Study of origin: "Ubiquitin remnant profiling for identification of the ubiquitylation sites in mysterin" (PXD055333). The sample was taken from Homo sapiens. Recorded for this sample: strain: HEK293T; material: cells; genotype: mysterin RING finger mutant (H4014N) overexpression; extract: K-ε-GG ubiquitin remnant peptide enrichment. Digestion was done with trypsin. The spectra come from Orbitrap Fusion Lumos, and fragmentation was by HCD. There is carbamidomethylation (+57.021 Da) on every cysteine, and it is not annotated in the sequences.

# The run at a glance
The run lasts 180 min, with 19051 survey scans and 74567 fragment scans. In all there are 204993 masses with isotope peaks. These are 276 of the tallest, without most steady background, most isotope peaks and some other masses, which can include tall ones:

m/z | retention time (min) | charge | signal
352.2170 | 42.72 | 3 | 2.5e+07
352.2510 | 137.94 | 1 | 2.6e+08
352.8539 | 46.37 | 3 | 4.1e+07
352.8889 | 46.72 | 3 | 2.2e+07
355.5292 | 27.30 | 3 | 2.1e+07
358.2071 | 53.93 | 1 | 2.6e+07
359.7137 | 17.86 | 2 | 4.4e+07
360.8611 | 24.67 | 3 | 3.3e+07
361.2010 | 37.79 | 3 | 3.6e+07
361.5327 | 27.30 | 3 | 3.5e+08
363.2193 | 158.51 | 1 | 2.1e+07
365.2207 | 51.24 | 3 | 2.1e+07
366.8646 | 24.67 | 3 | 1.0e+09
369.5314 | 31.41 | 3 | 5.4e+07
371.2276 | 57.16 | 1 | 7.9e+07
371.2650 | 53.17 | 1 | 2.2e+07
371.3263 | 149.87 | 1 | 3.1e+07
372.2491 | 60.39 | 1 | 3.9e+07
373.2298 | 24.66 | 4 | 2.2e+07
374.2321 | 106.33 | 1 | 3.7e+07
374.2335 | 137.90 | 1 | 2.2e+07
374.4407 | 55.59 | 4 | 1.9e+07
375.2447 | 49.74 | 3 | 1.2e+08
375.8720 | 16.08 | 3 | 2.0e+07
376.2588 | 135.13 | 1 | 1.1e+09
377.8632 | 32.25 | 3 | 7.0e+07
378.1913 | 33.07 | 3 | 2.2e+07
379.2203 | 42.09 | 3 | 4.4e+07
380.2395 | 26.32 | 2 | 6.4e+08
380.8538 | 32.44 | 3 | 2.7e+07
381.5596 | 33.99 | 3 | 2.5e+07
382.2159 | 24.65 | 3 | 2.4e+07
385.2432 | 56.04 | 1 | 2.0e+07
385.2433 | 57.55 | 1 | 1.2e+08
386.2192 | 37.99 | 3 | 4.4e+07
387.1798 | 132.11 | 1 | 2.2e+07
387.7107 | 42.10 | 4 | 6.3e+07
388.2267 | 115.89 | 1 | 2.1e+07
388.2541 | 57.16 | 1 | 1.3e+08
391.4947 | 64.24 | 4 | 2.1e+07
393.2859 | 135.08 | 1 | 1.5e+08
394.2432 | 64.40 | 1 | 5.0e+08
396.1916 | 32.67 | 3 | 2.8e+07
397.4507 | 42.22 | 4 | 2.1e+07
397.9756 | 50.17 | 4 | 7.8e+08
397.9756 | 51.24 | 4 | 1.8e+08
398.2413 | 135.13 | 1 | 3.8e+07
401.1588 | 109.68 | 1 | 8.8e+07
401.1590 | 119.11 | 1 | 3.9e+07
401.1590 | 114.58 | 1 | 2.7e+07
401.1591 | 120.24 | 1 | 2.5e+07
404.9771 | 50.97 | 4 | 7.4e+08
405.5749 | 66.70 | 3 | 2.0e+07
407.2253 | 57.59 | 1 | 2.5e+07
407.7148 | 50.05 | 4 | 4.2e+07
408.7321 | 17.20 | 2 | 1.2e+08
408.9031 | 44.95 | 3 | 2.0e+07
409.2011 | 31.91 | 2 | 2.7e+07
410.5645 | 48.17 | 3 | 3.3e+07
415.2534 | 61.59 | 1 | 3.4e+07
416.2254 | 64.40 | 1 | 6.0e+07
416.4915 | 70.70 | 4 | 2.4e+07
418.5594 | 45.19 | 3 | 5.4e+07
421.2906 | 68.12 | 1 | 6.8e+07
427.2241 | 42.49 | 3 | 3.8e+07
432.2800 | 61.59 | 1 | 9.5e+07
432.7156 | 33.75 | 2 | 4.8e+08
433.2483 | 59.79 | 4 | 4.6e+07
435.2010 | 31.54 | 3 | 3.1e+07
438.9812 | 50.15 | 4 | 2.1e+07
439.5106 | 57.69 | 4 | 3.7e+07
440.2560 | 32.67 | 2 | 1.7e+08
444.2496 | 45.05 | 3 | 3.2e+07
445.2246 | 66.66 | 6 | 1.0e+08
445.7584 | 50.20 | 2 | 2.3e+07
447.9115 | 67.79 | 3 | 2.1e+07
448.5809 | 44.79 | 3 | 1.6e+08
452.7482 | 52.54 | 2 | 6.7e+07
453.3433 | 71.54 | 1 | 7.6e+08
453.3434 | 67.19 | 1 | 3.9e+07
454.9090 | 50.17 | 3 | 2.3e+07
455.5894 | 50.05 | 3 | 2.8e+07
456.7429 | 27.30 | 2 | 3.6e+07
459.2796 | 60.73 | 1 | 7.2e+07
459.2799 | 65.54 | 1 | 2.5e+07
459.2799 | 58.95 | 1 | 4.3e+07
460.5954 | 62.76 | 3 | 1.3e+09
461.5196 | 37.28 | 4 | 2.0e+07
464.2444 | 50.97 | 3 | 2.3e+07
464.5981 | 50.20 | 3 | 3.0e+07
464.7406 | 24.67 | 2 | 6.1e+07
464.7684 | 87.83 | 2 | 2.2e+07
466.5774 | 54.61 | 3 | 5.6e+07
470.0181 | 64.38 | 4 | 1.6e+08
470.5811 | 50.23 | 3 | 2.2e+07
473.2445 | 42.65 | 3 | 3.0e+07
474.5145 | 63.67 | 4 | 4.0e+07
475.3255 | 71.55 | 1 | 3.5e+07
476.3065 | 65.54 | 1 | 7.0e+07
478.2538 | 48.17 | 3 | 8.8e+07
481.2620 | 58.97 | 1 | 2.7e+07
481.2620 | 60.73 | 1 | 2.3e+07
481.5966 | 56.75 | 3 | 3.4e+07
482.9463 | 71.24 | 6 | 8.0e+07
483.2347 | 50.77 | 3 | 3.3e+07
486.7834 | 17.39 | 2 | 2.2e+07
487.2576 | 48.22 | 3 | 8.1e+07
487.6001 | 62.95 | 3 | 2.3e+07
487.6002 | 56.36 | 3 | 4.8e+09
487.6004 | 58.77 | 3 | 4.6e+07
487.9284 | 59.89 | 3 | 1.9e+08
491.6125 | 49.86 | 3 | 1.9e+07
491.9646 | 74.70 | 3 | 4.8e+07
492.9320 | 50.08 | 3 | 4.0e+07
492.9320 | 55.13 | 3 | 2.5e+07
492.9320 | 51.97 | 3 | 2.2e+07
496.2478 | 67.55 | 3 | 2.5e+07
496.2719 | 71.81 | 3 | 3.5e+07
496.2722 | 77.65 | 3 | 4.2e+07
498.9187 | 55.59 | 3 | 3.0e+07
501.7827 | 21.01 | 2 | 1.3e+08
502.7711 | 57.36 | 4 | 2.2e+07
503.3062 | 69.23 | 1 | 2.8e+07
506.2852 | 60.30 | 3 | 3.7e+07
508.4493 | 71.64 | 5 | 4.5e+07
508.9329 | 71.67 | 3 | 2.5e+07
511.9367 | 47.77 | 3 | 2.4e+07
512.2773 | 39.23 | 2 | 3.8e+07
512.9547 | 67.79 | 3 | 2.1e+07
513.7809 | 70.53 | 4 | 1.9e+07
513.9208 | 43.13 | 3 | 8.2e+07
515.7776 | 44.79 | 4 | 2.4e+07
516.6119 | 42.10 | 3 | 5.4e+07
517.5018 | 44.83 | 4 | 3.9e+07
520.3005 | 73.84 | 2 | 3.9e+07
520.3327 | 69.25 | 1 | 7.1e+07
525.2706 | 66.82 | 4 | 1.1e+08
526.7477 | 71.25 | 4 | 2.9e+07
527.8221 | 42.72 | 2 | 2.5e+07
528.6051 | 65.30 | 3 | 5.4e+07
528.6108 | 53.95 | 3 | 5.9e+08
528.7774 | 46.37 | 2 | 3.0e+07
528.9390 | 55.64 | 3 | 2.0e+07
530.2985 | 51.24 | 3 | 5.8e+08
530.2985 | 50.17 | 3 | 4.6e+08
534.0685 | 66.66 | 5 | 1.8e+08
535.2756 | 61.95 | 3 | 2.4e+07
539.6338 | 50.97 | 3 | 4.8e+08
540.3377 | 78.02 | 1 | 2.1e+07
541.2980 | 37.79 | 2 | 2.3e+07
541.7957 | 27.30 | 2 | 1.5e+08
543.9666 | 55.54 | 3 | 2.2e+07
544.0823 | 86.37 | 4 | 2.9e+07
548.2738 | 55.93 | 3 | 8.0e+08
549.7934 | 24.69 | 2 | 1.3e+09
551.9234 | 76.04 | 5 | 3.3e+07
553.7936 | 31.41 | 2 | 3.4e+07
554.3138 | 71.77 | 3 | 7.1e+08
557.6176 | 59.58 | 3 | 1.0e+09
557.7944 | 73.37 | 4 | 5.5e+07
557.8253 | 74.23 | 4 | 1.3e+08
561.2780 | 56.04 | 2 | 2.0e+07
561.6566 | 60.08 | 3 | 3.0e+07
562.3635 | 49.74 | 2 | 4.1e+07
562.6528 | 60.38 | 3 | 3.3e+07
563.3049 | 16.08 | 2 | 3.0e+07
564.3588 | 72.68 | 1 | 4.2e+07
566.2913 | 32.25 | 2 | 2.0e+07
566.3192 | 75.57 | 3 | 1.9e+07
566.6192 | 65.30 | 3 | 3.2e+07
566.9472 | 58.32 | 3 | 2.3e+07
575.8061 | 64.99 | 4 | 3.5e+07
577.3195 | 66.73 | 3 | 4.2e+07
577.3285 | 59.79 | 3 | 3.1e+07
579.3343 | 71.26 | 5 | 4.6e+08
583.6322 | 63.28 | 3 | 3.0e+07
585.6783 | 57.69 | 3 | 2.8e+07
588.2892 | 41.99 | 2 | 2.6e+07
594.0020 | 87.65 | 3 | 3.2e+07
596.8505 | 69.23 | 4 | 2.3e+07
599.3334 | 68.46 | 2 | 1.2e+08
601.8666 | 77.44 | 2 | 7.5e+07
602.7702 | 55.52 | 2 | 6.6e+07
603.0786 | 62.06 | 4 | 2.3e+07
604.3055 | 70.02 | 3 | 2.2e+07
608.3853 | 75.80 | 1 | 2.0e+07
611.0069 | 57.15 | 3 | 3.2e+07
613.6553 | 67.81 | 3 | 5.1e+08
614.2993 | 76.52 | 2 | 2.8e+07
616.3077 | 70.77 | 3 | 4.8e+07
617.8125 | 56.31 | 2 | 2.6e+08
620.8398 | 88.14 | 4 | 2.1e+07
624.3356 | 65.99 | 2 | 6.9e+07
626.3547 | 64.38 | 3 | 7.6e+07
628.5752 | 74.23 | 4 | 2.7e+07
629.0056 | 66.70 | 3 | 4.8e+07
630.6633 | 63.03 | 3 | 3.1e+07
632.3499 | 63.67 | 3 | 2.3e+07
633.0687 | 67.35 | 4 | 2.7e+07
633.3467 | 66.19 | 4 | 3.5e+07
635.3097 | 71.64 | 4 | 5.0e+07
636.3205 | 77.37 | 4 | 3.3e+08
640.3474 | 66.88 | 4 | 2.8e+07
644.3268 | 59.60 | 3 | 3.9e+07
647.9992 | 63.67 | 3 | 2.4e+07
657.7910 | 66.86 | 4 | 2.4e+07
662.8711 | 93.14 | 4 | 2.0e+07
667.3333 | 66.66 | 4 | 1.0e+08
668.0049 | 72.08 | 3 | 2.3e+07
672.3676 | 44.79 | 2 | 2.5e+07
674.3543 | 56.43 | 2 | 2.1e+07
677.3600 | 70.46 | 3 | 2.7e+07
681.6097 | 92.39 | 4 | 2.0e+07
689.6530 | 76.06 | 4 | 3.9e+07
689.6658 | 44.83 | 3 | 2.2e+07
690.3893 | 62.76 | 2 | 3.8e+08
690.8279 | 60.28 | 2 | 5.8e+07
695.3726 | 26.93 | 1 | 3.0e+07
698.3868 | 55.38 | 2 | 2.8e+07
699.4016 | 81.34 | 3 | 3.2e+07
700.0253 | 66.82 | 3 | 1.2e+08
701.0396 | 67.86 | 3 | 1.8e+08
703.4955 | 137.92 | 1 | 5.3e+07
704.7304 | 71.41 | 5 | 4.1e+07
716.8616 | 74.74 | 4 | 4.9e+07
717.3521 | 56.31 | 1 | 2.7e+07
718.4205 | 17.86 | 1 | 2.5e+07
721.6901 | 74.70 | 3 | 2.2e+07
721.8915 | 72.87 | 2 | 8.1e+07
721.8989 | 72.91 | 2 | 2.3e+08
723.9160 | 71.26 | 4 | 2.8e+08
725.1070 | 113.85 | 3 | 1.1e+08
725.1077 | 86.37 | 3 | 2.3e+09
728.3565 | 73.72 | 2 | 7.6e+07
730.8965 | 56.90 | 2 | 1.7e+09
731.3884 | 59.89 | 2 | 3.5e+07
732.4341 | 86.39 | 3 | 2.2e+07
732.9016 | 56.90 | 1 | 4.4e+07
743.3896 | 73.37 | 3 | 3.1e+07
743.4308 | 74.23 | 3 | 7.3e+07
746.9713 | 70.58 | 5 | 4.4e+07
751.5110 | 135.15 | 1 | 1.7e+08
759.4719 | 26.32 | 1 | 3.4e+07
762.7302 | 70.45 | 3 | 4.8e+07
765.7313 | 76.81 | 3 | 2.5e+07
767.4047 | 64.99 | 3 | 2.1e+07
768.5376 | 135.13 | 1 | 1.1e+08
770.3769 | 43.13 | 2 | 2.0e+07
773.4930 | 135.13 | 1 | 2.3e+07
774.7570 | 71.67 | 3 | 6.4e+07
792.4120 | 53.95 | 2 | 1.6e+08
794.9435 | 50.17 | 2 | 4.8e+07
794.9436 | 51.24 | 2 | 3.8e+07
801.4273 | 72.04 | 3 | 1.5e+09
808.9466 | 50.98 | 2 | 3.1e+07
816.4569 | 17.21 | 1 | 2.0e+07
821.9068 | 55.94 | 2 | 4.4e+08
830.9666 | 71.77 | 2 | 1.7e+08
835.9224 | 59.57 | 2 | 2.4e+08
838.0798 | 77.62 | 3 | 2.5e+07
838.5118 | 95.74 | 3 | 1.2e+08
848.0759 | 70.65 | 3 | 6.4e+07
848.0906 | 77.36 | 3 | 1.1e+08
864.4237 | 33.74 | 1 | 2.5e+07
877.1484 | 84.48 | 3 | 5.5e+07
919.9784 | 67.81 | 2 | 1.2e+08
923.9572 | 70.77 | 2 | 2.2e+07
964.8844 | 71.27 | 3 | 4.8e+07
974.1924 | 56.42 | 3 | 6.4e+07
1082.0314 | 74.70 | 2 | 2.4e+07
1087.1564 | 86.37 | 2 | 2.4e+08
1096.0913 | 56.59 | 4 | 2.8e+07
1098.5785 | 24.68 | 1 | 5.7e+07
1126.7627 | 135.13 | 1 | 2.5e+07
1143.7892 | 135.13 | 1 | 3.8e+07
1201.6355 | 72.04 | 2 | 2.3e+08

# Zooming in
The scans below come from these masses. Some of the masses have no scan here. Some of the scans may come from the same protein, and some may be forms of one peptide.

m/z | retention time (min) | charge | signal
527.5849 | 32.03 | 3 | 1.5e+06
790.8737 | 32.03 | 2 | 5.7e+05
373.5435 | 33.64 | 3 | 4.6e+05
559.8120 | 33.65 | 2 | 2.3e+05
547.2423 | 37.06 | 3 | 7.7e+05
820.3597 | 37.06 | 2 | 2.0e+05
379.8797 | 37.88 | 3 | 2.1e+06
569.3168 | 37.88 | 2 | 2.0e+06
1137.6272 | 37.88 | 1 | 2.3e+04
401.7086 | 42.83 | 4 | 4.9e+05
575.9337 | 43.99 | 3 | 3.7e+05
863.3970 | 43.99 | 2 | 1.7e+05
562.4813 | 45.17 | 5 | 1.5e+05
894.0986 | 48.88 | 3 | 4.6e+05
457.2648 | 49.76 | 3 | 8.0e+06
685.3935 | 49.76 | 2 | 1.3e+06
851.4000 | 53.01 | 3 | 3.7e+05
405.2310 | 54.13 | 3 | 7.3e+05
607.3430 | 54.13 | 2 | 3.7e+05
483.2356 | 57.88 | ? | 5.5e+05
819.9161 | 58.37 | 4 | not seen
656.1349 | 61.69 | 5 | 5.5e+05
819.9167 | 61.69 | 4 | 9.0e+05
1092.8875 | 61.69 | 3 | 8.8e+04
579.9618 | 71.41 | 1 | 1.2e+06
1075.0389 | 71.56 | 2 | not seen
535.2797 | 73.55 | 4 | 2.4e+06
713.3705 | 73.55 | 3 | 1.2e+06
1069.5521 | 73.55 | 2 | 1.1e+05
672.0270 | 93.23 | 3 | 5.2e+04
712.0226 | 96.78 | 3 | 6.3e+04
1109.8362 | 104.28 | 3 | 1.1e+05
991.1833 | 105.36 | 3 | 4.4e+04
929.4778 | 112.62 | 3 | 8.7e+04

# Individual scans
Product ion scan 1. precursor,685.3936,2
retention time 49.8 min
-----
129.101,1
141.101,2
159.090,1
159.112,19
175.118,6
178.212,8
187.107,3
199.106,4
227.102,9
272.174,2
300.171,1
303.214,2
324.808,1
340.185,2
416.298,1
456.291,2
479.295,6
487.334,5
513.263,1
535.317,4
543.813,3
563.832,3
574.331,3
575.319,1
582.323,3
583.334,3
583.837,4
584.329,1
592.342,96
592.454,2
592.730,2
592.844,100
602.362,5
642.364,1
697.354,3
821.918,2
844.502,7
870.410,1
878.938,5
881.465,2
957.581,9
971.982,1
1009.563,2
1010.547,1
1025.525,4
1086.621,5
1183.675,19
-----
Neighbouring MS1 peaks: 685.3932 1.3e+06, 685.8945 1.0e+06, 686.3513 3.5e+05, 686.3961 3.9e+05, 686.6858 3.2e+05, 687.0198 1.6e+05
ID: SVPELK[+114.0429]DALKR (0.99)
Fragment matches: 175.12 -> y1, 303.21 -> y2, 416.30 -> y3, 487.33 -> y4, 602.36 -> y5, 844.50 -> y6, 957.58 -> y7, 479.30 -> y7++, 1086.62 -> y8, 543.81 -> y8++, 1183.68 -> y9, 592.34 -> y9++, 187.11 -> b2, 583.33 -> y9-H2O++, 159.11 -> a2, 199.11 -> internal-PE-CO, 227.10 -> internal-PE, 340.19 -> internal-PEL, 582.32 -> internal-PELK[+114.0429], 697.35 -> internal-PELK[+114.0429]D, 583.84 -> y9-H2O++ isotope, 592.84 -> y9++ isotope

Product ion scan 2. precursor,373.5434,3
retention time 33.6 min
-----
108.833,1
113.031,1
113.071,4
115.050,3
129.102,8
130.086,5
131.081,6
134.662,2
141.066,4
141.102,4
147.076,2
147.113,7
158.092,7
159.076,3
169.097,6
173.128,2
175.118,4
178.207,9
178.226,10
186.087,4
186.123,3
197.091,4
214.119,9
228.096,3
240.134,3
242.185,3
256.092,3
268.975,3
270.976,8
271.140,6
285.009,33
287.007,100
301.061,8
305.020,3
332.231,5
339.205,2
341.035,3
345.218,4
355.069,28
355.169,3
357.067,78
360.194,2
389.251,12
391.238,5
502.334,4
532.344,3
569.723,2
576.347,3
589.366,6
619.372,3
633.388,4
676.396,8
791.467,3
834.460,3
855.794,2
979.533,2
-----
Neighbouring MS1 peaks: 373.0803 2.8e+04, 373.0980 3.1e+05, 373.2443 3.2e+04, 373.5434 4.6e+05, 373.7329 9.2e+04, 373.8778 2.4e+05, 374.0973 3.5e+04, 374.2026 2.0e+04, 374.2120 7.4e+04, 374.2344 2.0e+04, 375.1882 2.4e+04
ID: VNASASSLK[+114.0429]K (0.90)
Fragment matches: 147.11 -> y1, 389.25 -> y2, 502.33 -> y3, 589.37 -> y4, 676.40 -> y5, 834.46 -> y7, 214.12 -> b2, 129.10 -> y1-H2O, 130.09 -> y1-NH3, 197.09 -> b2-NH3, 186.12 -> a2

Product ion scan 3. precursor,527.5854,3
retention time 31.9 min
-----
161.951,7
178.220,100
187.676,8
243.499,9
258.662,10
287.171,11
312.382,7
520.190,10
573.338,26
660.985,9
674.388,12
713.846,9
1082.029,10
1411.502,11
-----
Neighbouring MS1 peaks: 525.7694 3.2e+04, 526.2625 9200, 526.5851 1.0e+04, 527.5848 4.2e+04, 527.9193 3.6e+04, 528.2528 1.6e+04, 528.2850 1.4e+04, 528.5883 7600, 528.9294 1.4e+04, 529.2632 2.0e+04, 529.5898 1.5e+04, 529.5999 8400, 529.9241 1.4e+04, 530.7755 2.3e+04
ID: ETDSSSASAATPSK[+114.0429]K (0.55); alternatively ETDSSSASAATPSKK[+114.0429] (0.05)
The peaks do not settle the modification site.
Fragment matches (best match): 573.34 -> y4, 287.17 -> y4++, 674.39 -> y5, 520.19 -> b5

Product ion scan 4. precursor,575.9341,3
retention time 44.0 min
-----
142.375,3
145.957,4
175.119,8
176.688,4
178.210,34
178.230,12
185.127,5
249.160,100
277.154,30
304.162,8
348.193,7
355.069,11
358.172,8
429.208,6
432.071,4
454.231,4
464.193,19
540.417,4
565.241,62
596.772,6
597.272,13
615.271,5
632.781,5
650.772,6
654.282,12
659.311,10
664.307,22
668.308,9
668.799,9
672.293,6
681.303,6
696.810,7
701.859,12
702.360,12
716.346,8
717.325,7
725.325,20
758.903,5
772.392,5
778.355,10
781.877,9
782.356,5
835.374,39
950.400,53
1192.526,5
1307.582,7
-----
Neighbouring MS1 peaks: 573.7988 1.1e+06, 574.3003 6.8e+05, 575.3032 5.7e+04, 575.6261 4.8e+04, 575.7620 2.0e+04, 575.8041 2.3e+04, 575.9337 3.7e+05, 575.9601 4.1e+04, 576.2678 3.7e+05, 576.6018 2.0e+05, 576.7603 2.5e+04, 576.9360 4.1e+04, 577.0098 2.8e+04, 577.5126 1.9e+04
ID: YLAADK[+114.0429]DGNVTCER (0.99)
Fragment matches: 175.12 -> y1, 304.16 -> y2, 464.19 -> y3, 565.24 -> y4, 664.31 -> y5, 778.36 -> y6, 835.37 -> y7, 950.40 -> y8, 1192.53 -> y9, 596.77 -> y9++, 1307.58 -> y10, 654.28 -> y10++, 725.33 -> y12++, 781.88 -> y13++, 277.15 -> b2, 348.19 -> b3, 249.16 -> a2, 185.13 -> internal-LA, 358.17 -> internal-DK[+114.0429], 429.21 -> internal-ADK[+114.0429]

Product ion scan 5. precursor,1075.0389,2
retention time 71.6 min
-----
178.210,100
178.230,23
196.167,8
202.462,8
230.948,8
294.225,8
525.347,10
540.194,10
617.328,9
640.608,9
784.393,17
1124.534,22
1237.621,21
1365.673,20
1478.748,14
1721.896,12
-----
ID: GK[+114.0429]ENQLQLSCFINQEVK (0.90)
Fragment matches: 617.33 -> y5, 1124.53 -> y9, 1237.62 -> y10, 1365.67 -> y11, 1478.75 -> y12, 784.39 -> b6

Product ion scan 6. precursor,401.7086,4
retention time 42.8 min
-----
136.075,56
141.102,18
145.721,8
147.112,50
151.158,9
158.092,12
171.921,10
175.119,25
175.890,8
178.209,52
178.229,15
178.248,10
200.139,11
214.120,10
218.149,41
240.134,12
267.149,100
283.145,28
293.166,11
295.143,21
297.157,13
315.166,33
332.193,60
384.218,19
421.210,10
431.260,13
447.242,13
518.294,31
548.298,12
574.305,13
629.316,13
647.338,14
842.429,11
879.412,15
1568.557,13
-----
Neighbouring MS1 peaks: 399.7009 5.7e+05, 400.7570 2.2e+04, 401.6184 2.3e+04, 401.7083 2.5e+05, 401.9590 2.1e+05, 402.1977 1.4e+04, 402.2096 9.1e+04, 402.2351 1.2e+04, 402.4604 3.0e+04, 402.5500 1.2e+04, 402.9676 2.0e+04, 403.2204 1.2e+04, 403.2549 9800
ID: FFYKEK[+114.0429]ESVNAK (0.60); alternatively FFYK[+114.0429]EKESVNAK (0.35)
The peaks do not settle the modification site.
Fragment matches (best match): 147.11 -> y1, 218.15 -> y2, 332.19 -> y3, 431.26 -> y4, 518.29 -> y5, 647.34 -> y6, 295.14 -> b2, 200.14 -> y2-H2O, 315.17 -> y3-NH3, 629.32 -> y6-H2O, 267.15 -> a2, 214.12 -> internal-VN, 421.21 -> internal-YKE, 136.08 -> imm. Y

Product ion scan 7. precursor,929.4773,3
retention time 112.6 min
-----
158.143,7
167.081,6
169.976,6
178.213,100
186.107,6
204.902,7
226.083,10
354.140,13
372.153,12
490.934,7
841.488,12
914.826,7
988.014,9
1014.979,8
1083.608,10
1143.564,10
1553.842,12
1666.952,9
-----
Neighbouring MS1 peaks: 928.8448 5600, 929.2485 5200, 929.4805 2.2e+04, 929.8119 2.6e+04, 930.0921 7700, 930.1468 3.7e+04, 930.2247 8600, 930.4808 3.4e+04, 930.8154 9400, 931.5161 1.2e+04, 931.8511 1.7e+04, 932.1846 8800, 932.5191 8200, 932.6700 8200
ID: ENQLQLSCFINQEVK[+114.0429]YLFTGLK (0.60)
Fragment matches: 841.49 -> y7, 1083.61 -> y8, 1553.84 -> y12, 372.15 -> b3, 226.08 -> b2-H2O, 354.14 -> b3-H2O

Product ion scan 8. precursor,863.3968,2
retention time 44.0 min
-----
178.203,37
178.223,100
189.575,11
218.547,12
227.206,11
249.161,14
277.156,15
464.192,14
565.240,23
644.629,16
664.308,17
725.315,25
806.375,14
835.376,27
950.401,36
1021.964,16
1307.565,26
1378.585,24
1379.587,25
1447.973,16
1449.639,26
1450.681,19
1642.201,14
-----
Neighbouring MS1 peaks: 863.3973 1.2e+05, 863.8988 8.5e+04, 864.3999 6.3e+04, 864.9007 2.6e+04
Same neutral mass as scan 4, at another charge and at about the same time. The peaks in common include that scan's b2, y3, y4, y5, y7, y8 and y10.
ID: YLAADK[+114.0429]DGNVTCER (0.99)
Fragment matches: 464.19 -> y3, 565.24 -> y4, 664.31 -> y5, 835.38 -> y7, 950.40 -> y8, 1307.57 -> y10, 1449.64 -> y12, 277.16 -> b2, 249.16 -> a2

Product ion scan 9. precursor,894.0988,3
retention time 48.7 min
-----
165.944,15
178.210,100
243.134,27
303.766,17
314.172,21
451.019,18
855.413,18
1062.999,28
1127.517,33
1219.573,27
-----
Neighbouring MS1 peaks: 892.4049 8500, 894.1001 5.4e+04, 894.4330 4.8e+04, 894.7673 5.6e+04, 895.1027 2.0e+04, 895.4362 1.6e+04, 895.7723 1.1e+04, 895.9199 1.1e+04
ID: LEAIEDDSVKETDSSSASAATPSK[+114.0429]K (0.30); alternatively LEAIEDDSVK[+114.0429]ETDSSSASAATPSKK (0.30)
The peaks do not settle the modification site.
Fragment matches (best match): 1063.00 -> y20++, 1127.52 -> y21++, 1219.57 -> y23++, 243.13 -> b2, 314.17 -> b3

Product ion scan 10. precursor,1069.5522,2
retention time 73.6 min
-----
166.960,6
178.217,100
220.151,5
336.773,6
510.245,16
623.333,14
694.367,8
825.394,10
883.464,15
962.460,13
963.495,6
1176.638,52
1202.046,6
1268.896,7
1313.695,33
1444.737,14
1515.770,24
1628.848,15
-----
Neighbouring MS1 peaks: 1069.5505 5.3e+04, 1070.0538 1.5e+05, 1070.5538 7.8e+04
ID: WSVHIAMHPQVNIYSVTR (0.90)
Fragment matches: 1176.64 -> y10, 1313.70 -> y11, 1444.74 -> y12, 1515.77 -> y13, 1628.85 -> y14, 883.46 -> y15++, 510.25 -> b4, 623.33 -> b5, 694.37 -> b6, 962.46 -> b8

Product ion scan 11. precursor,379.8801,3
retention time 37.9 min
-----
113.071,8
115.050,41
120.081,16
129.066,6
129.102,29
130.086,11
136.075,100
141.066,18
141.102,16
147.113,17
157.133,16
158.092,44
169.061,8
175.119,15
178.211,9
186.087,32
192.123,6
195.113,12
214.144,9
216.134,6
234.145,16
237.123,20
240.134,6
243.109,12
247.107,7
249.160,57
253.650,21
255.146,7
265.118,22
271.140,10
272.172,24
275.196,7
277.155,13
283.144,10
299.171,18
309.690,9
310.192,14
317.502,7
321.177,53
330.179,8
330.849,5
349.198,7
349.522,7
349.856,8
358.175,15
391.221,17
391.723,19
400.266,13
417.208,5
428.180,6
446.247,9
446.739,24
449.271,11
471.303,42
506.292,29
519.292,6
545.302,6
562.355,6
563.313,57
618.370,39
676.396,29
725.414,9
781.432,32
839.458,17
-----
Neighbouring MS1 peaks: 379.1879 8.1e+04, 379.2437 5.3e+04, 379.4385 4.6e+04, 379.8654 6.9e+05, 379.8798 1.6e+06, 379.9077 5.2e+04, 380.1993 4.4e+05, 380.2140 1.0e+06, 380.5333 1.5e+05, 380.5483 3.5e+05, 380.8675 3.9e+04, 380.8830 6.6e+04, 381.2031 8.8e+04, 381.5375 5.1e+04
ID: NALYIK[+114.0429]SSK (0.99)
Fragment matches: 147.11 -> y1, 234.15 -> y2, 321.18 -> y3, 563.31 -> y4, 676.40 -> y5, 839.46 -> y6, 186.09 -> b2, 299.17 -> b3, 129.10 -> y1-H2O, 130.09 -> y1-NH3, 216.13 -> y2-H2O, 545.30 -> y4-H2O, 169.06 -> b2-NH3, 158.09 -> a2, 417.21 -> internal-K[+114.0429]SS, 519.29 -> internal-YIK[+114.0429], 136.08 -> imm. Y

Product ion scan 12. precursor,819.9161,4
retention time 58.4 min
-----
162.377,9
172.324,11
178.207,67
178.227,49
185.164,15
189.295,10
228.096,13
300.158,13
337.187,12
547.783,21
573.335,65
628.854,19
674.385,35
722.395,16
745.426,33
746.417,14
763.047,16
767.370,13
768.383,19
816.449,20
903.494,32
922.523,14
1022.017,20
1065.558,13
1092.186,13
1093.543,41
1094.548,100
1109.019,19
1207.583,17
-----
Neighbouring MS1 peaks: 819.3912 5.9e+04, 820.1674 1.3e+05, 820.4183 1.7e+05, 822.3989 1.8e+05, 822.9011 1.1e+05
ID: VLQQKLEAIEDDSVKETDSSSASAATPSK[+114.0429]K (0.55); alternatively VLQQKLEAIEDDSVKETDSSSASAATPSKK[+114.0429] (0.05)
The peaks do not settle the modification site.
Fragment matches (best match): 573.34 -> y4, 674.39 -> y5, 745.43 -> y6, 816.45 -> y7, 903.49 -> y8, 768.38 -> b21+++, 185.16 -> a2

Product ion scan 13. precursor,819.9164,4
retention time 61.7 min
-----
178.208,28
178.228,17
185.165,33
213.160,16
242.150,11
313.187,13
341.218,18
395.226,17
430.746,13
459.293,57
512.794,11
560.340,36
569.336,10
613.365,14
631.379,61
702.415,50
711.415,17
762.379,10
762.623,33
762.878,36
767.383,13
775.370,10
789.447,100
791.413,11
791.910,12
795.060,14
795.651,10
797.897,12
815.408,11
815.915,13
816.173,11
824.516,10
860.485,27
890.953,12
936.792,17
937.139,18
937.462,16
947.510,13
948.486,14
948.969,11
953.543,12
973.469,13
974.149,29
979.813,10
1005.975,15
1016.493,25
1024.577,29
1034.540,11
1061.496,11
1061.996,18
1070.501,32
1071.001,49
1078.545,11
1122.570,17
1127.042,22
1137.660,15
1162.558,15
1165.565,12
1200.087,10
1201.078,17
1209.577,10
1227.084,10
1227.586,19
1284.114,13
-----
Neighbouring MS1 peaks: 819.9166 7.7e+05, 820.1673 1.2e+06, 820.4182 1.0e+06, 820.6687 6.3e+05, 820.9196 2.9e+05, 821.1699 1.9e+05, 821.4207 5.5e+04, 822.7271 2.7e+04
ID: VLQQK[+114.0429]LEAIEDDSVKETDSSSASAATPSKK (0.99)
Fragment matches: 459.29 -> y4, 560.34 -> y5, 631.38 -> y6, 702.42 -> y7, 789.45 -> y8, 395.23 -> y8++, 860.49 -> y9, 430.75 -> y9++, 947.51 -> y10, 1034.54 -> y11, 797.90 -> y16++, 890.95 -> y18++, 1005.98 -> y20++, 1070.50 -> y21++, 1127.04 -> y22++, 1162.56 -> y23++, 775.37 -> y23+++, 1227.08 -> y24++, 936.79 -> y26+++, 213.16 -> b2, 341.22 -> b3, 711.42 -> b5, 953.54 -> b7, 1024.58 -> b8, 512.79 -> b8++, 1137.66 -> b9, 569.34 -> b9++, 1078.55 -> b18++, 1165.57 -> b20++, 613.37 -> y6-H2O, 1061.50 -> y21-H2O++, 1062.00 -> y21-NH3++, 1200.09 -> b21-H2O++, 185.17 -> a2, 815.41 -> prec-H2O++++, 242.15 -> internal-LQ, 313.19 -> internal-PSK, 1071.00 -> y21++ isotope, 1227.59 -> y24++ isotope

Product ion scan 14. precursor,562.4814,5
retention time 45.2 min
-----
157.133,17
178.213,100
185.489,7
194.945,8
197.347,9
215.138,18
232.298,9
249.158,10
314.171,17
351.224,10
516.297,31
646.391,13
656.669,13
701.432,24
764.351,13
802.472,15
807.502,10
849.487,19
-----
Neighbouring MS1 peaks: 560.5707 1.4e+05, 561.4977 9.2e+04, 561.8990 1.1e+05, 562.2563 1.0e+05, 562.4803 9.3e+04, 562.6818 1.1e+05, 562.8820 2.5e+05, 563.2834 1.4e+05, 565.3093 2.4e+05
ID: LEAIEDDSVKETDSSSASAATPSK[+114.0429]KK (0.30); alternatively LEAIEDDSVKETDSSSASAATPSKK[+114.0429]K (0.30)
The peaks do not settle the modification site.
Fragment matches (best match): 701.43 -> y5, 351.22 -> y5++, 802.47 -> y6, 516.30 -> y9++, 314.17 -> b3, 215.14 -> a2

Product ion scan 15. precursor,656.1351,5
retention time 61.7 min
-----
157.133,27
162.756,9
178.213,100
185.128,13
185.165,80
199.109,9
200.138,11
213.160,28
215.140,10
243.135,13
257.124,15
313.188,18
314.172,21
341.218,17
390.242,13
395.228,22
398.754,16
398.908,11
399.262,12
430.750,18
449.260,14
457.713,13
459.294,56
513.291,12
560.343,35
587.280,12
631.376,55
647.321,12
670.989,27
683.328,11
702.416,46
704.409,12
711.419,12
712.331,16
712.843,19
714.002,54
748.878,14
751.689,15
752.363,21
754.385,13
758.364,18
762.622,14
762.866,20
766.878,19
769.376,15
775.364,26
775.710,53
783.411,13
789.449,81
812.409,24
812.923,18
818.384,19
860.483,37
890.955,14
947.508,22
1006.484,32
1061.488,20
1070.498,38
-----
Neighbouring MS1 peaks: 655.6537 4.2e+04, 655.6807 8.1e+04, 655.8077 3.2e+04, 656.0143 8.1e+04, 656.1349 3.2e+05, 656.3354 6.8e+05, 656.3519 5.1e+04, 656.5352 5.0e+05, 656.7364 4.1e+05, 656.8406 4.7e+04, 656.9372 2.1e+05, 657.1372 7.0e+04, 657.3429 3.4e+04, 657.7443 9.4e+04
Same neutral mass as scan 13, at another charge and at about the same time. Shared peaks include that scan's y8, y8++, y9, y9++, y10, y18++, y21++ and y23+++.
ID: VLQQK[+114.0429]LEAIEDDSVKETDSSSASAATPSKK (0.99)
Fragment matches: 459.29 -> y4, 560.34 -> y5, 631.38 -> y6, 702.42 -> y7, 789.45 -> y8, 395.23 -> y8++, 860.48 -> y9, 430.75 -> y9++, 947.51 -> y10, 890.96 -> y18++, 670.99 -> y20+++, 1070.50 -> y21++, 714.00 -> y21+++, 751.69 -> y22+++, 775.36 -> y23+++, 818.38 -> y24+++, 213.16 -> b2, 341.22 -> b3, 711.42 -> b5, 748.88 -> b12++, 1061.49 -> y21-H2O++, 185.17 -> a2, 157.13 -> internal-AI-CO, 185.13 -> internal-AI, 199.11 -> internal-TP, 215.14 -> internal-LE-CO, 243.14 -> internal-LE, 257.12 -> internal-QQ, 313.19 -> internal-PSK, 314.17 -> internal-LEA

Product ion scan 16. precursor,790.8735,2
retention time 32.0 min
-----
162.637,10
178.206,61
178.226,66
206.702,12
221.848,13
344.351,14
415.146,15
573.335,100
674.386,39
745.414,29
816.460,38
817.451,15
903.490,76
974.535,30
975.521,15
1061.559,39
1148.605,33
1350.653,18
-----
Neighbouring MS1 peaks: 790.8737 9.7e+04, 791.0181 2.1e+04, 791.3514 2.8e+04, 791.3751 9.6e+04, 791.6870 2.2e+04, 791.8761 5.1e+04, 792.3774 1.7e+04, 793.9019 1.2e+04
ID: ETDSSSASAATPSK[+114.0429]K (0.85); alternatively ETDSSSASAATPSKK[+114.0429] (0.15)
The peaks do not settle the modification site.
Fragment matches (best match): 573.34 -> y4, 674.39 -> y5, 745.41 -> y6, 816.46 -> y7, 903.49 -> y8, 974.54 -> y9, 1061.56 -> y10, 1148.61 -> y11, 1350.65 -> y13, 415.15 -> b4-H2O

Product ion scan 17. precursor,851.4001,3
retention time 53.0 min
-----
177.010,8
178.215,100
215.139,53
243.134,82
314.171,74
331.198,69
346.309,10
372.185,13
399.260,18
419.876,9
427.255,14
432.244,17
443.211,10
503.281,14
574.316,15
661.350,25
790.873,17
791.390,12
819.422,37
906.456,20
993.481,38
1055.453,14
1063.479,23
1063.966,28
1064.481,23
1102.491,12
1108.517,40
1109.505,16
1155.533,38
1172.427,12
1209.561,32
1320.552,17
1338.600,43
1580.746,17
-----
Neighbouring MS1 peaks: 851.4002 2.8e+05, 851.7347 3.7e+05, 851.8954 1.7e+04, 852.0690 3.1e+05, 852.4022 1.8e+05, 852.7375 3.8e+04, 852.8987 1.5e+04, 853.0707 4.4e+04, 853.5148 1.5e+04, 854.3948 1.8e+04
ID: LEAIEDDSVK[+114.0429]ETDSSSASAATPSK (0.99)
Fragment matches: 331.20 -> y3, 432.24 -> y4, 503.28 -> y5, 574.32 -> y6, 661.35 -> y7, 819.42 -> y9, 906.46 -> y10, 993.48 -> y11, 1108.52 -> y12, 1209.56 -> y13, 1338.60 -> y14, 1580.75 -> y15, 790.87 -> y15++, 1063.48 -> y20++, 1155.53 -> y22++, 243.13 -> b2, 314.17 -> b3, 427.26 -> b4, 1102.49 -> b21-H2O++, 215.14 -> a2, 399.26 -> a4, 372.19 -> internal-K[+114.0429]E, 443.21 -> internal-EAIE

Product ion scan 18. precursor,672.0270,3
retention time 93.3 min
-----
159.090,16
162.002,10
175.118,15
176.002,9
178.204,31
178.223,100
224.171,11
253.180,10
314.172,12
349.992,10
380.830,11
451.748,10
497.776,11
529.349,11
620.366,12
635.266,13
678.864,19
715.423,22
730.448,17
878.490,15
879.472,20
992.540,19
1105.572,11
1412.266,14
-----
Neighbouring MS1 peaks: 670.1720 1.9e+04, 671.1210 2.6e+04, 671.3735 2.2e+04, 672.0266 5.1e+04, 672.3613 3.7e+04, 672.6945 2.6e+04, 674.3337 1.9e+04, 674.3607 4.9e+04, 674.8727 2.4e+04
ID: GSITLWHNLNYWQLLR (0.90)
Fragment matches: 175.12 -> y1, 529.35 -> y4, 715.42 -> y5, 878.49 -> y6, 992.54 -> y7, 678.86 -> y10++, 159.09 -> imm. W

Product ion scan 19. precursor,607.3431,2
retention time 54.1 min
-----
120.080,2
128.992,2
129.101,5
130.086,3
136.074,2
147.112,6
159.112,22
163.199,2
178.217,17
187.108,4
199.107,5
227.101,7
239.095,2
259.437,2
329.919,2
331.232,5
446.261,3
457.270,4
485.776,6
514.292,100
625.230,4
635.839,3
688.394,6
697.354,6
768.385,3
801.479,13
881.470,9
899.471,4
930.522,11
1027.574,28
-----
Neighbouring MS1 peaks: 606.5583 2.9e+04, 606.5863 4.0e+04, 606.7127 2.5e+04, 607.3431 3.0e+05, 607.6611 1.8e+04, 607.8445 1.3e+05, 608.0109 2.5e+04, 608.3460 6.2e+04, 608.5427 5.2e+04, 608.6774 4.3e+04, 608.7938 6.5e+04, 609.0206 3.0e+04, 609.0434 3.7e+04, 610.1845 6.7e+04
Relative to scan 1, the neutral mass is about 156.10 Da lighter. The peaks in common include that scan's b2. Moved by the same mass: that scan's y2 to 147.11 (y1 here), y4 to 331.23 (y3 here), y5 to 446.26 (y4 here), y6 to 688.39 (y5 here), y7 to 801.48 (y6 here).
ID: SVPELK[+114.0429]DALK (0.99)
Fragment matches: 147.11 -> y1, 331.23 -> y3, 446.26 -> y4, 688.39 -> y5, 801.48 -> y6, 930.52 -> y7, 1027.57 -> y8, 514.29 -> y8++, 187.11 -> b2, 129.10 -> y1-H2O, 130.09 -> y1-NH3, 159.11 -> a2, 199.11 -> internal-PE-CO, 227.10 -> internal-PE, 768.39 -> internal-PELK[+114.0429]DA

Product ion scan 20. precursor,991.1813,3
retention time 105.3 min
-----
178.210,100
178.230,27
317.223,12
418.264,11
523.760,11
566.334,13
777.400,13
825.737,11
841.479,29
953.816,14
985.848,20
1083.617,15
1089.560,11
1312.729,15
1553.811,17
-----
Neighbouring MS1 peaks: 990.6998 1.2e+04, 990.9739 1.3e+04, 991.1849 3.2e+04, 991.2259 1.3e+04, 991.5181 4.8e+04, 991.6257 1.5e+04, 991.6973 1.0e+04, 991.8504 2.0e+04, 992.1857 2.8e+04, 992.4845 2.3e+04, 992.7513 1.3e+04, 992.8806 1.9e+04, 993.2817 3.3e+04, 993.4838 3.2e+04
ID: GKENQLQLSCFINQEVK[+114.0429]YLFTGLK (0.60)
Fragment matches: 418.26 -> y4, 841.48 -> y7, 1083.62 -> y8

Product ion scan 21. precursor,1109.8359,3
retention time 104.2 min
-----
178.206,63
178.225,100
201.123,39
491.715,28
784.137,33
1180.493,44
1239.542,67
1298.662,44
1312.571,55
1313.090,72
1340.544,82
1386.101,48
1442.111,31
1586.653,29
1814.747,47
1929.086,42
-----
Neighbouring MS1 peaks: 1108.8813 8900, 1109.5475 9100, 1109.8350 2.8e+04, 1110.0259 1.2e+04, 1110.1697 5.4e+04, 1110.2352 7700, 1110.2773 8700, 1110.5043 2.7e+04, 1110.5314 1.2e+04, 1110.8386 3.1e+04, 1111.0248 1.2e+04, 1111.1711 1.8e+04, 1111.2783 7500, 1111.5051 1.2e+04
ID: SLIDQFFGVEFETTMK[+114.0429]CTESEEEEVTK (0.40); alternatively SLIDQFFGVEFETTMKCTESEEEEVTK[+114.0429] (0.20)
The peaks do not settle the modification site.
Fragment matches (best match): 1340.54 -> y11, 1814.75 -> y14, 1312.57 -> y21++, 1386.10 -> y22++, 201.12 -> b2

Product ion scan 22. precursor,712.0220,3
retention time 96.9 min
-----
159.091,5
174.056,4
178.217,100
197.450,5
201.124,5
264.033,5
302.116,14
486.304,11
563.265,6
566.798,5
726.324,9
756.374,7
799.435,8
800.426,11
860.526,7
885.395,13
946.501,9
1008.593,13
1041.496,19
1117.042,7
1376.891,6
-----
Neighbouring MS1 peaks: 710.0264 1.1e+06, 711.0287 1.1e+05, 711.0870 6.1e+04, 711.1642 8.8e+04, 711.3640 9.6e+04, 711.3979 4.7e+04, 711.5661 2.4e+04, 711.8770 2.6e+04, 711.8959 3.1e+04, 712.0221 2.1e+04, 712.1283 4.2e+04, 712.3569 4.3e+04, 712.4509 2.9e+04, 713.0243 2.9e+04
ID: K[+114.0429]SLIDQFFGVEFETTMK (0.90)
Fragment matches: 885.40 -> y7, 1041.50 -> y9, 799.44 -> b6, 946.50 -> b7, 566.80 -> b9-H2O++

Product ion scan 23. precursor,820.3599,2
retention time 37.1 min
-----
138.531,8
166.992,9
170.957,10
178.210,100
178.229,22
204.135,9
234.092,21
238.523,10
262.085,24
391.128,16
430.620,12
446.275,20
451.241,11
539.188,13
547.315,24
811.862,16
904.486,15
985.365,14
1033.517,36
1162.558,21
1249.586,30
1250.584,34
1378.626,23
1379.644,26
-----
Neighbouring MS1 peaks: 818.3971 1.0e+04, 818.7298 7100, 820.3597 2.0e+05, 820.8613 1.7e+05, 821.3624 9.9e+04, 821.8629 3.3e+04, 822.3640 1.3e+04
ID: CTESEEEEVTK[+114.0429]GK (0.98)
Fragment matches: 204.14 -> y2, 446.28 -> y3, 547.32 -> y4, 904.49 -> y7, 1033.52 -> y8, 1162.56 -> y9, 1249.59 -> y10, 1378.63 -> y11, 262.09 -> b2, 391.13 -> b3, 234.09 -> a2, 1250.58 -> y10 isotope

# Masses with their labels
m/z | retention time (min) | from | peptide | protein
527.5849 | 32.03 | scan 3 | ETDSSSASAATPSK[+114.0429]K (uncertain) | USP14, if the peptide is right
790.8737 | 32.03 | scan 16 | ETDSSSASAATPSK[+114.0429]K (site uncertain) | USP14
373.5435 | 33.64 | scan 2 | VNASASSLK[+114.0429]K | FSCN1
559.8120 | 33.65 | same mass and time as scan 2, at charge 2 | VNASASSLK[+114.0429]K | FSCN1
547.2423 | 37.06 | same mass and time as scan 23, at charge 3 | CTESEEEEVTK[+114.0429]GK | USP14
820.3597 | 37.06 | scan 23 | CTESEEEEVTK[+114.0429]GK | USP14
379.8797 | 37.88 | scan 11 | NALYIK[+114.0429]SSK | USP14
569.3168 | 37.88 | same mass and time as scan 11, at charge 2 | NALYIK[+114.0429]SSK | USP14
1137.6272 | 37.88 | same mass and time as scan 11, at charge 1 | NALYIK[+114.0429]SSK | USP14
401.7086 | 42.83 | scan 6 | FFYKEK[+114.0429]ESVNAK (site uncertain) | USP14
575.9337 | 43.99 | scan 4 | YLAADK[+114.0429]DGNVTCER | FSCN1
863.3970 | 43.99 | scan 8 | YLAADK[+114.0429]DGNVTCER | FSCN1
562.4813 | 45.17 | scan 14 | LEAIEDDSVKETDSSSASAATPSK[+114.0429]KK (only a guess) | USP14, if the peptide is right
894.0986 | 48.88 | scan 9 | LEAIEDDSVKETDSSSASAATPSK[+114.0429]K (only a guess) | USP14, if the peptide is right
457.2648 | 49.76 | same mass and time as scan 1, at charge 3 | SVPELK[+114.0429]DALKR | USP14
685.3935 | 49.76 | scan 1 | SVPELK[+114.0429]DALKR | USP14
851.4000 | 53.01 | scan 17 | LEAIEDDSVK[+114.0429]ETDSSSASAATPSK | USP14
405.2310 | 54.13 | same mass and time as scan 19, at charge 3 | SVPELK[+114.0429]DALK | USP14
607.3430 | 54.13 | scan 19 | SVPELK[+114.0429]DALK | USP14
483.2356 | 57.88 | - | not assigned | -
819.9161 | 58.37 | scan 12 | VLQQKLEAIEDDSVKETDSSSASAATPSK[+114.0429]K (uncertain) | USP14, if the peptide is right
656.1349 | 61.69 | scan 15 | VLQQK[+114.0429]LEAIEDDSVKETDSSSASAATPSKK | USP14
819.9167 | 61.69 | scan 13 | VLQQK[+114.0429]LEAIEDDSVKETDSSSASAATPSKK | USP14
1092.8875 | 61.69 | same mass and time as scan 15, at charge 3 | VLQQK[+114.0429]LEAIEDDSVKETDSSSASAATPSKK | USP14
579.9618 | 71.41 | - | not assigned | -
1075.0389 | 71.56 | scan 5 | GK[+114.0429]ENQLQLSCFINQEVK | USP14
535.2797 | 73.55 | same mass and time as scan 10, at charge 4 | WSVHIAMHPQVNIYSVTR | FSCN1
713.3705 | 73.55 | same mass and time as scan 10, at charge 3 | WSVHIAMHPQVNIYSVTR | FSCN1
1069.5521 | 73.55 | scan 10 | WSVHIAMHPQVNIYSVTR | FSCN1
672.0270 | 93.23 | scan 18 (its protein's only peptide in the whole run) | GSITLWHNLNYWQLLR | CROT (rests on one peptide)
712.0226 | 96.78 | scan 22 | K[+114.0429]SLIDQFFGVEFETTMK | USP14
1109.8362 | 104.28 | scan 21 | SLIDQFFGVEFETTMK[+114.0429]CTESEEEEVTK (only a guess) | USP14, if the peptide is right
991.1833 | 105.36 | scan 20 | GKENQLQLSCFINQEVK[+114.0429]YLFTGLK (uncertain) | USP14, if the peptide is right
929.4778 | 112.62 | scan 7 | ENQLQLSCFINQEVK[+114.0429]YLFTGLK (uncertain) | USP14, if the peptide is right

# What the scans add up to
- Scans 1, 5, 6, 11, 13, 15, 16, 17, 19, 22 and 23: 10 peptides of Ubiquitin carboxyl-terminal hydrolase 14 (USP14, P54578). These scans cover residues 125-135, 210-284, 308-316 and 331-342 of its 494 residues. Scans 3, 7, 9, 12, 14, 20 and 21 may belong here too.
- Scans 2, 4, 8 and 10: 3 peptides of Fascin (FSCN1, Q16658). These scans cover residues 33-42, 69-82 and 132-149 of its 493 residues.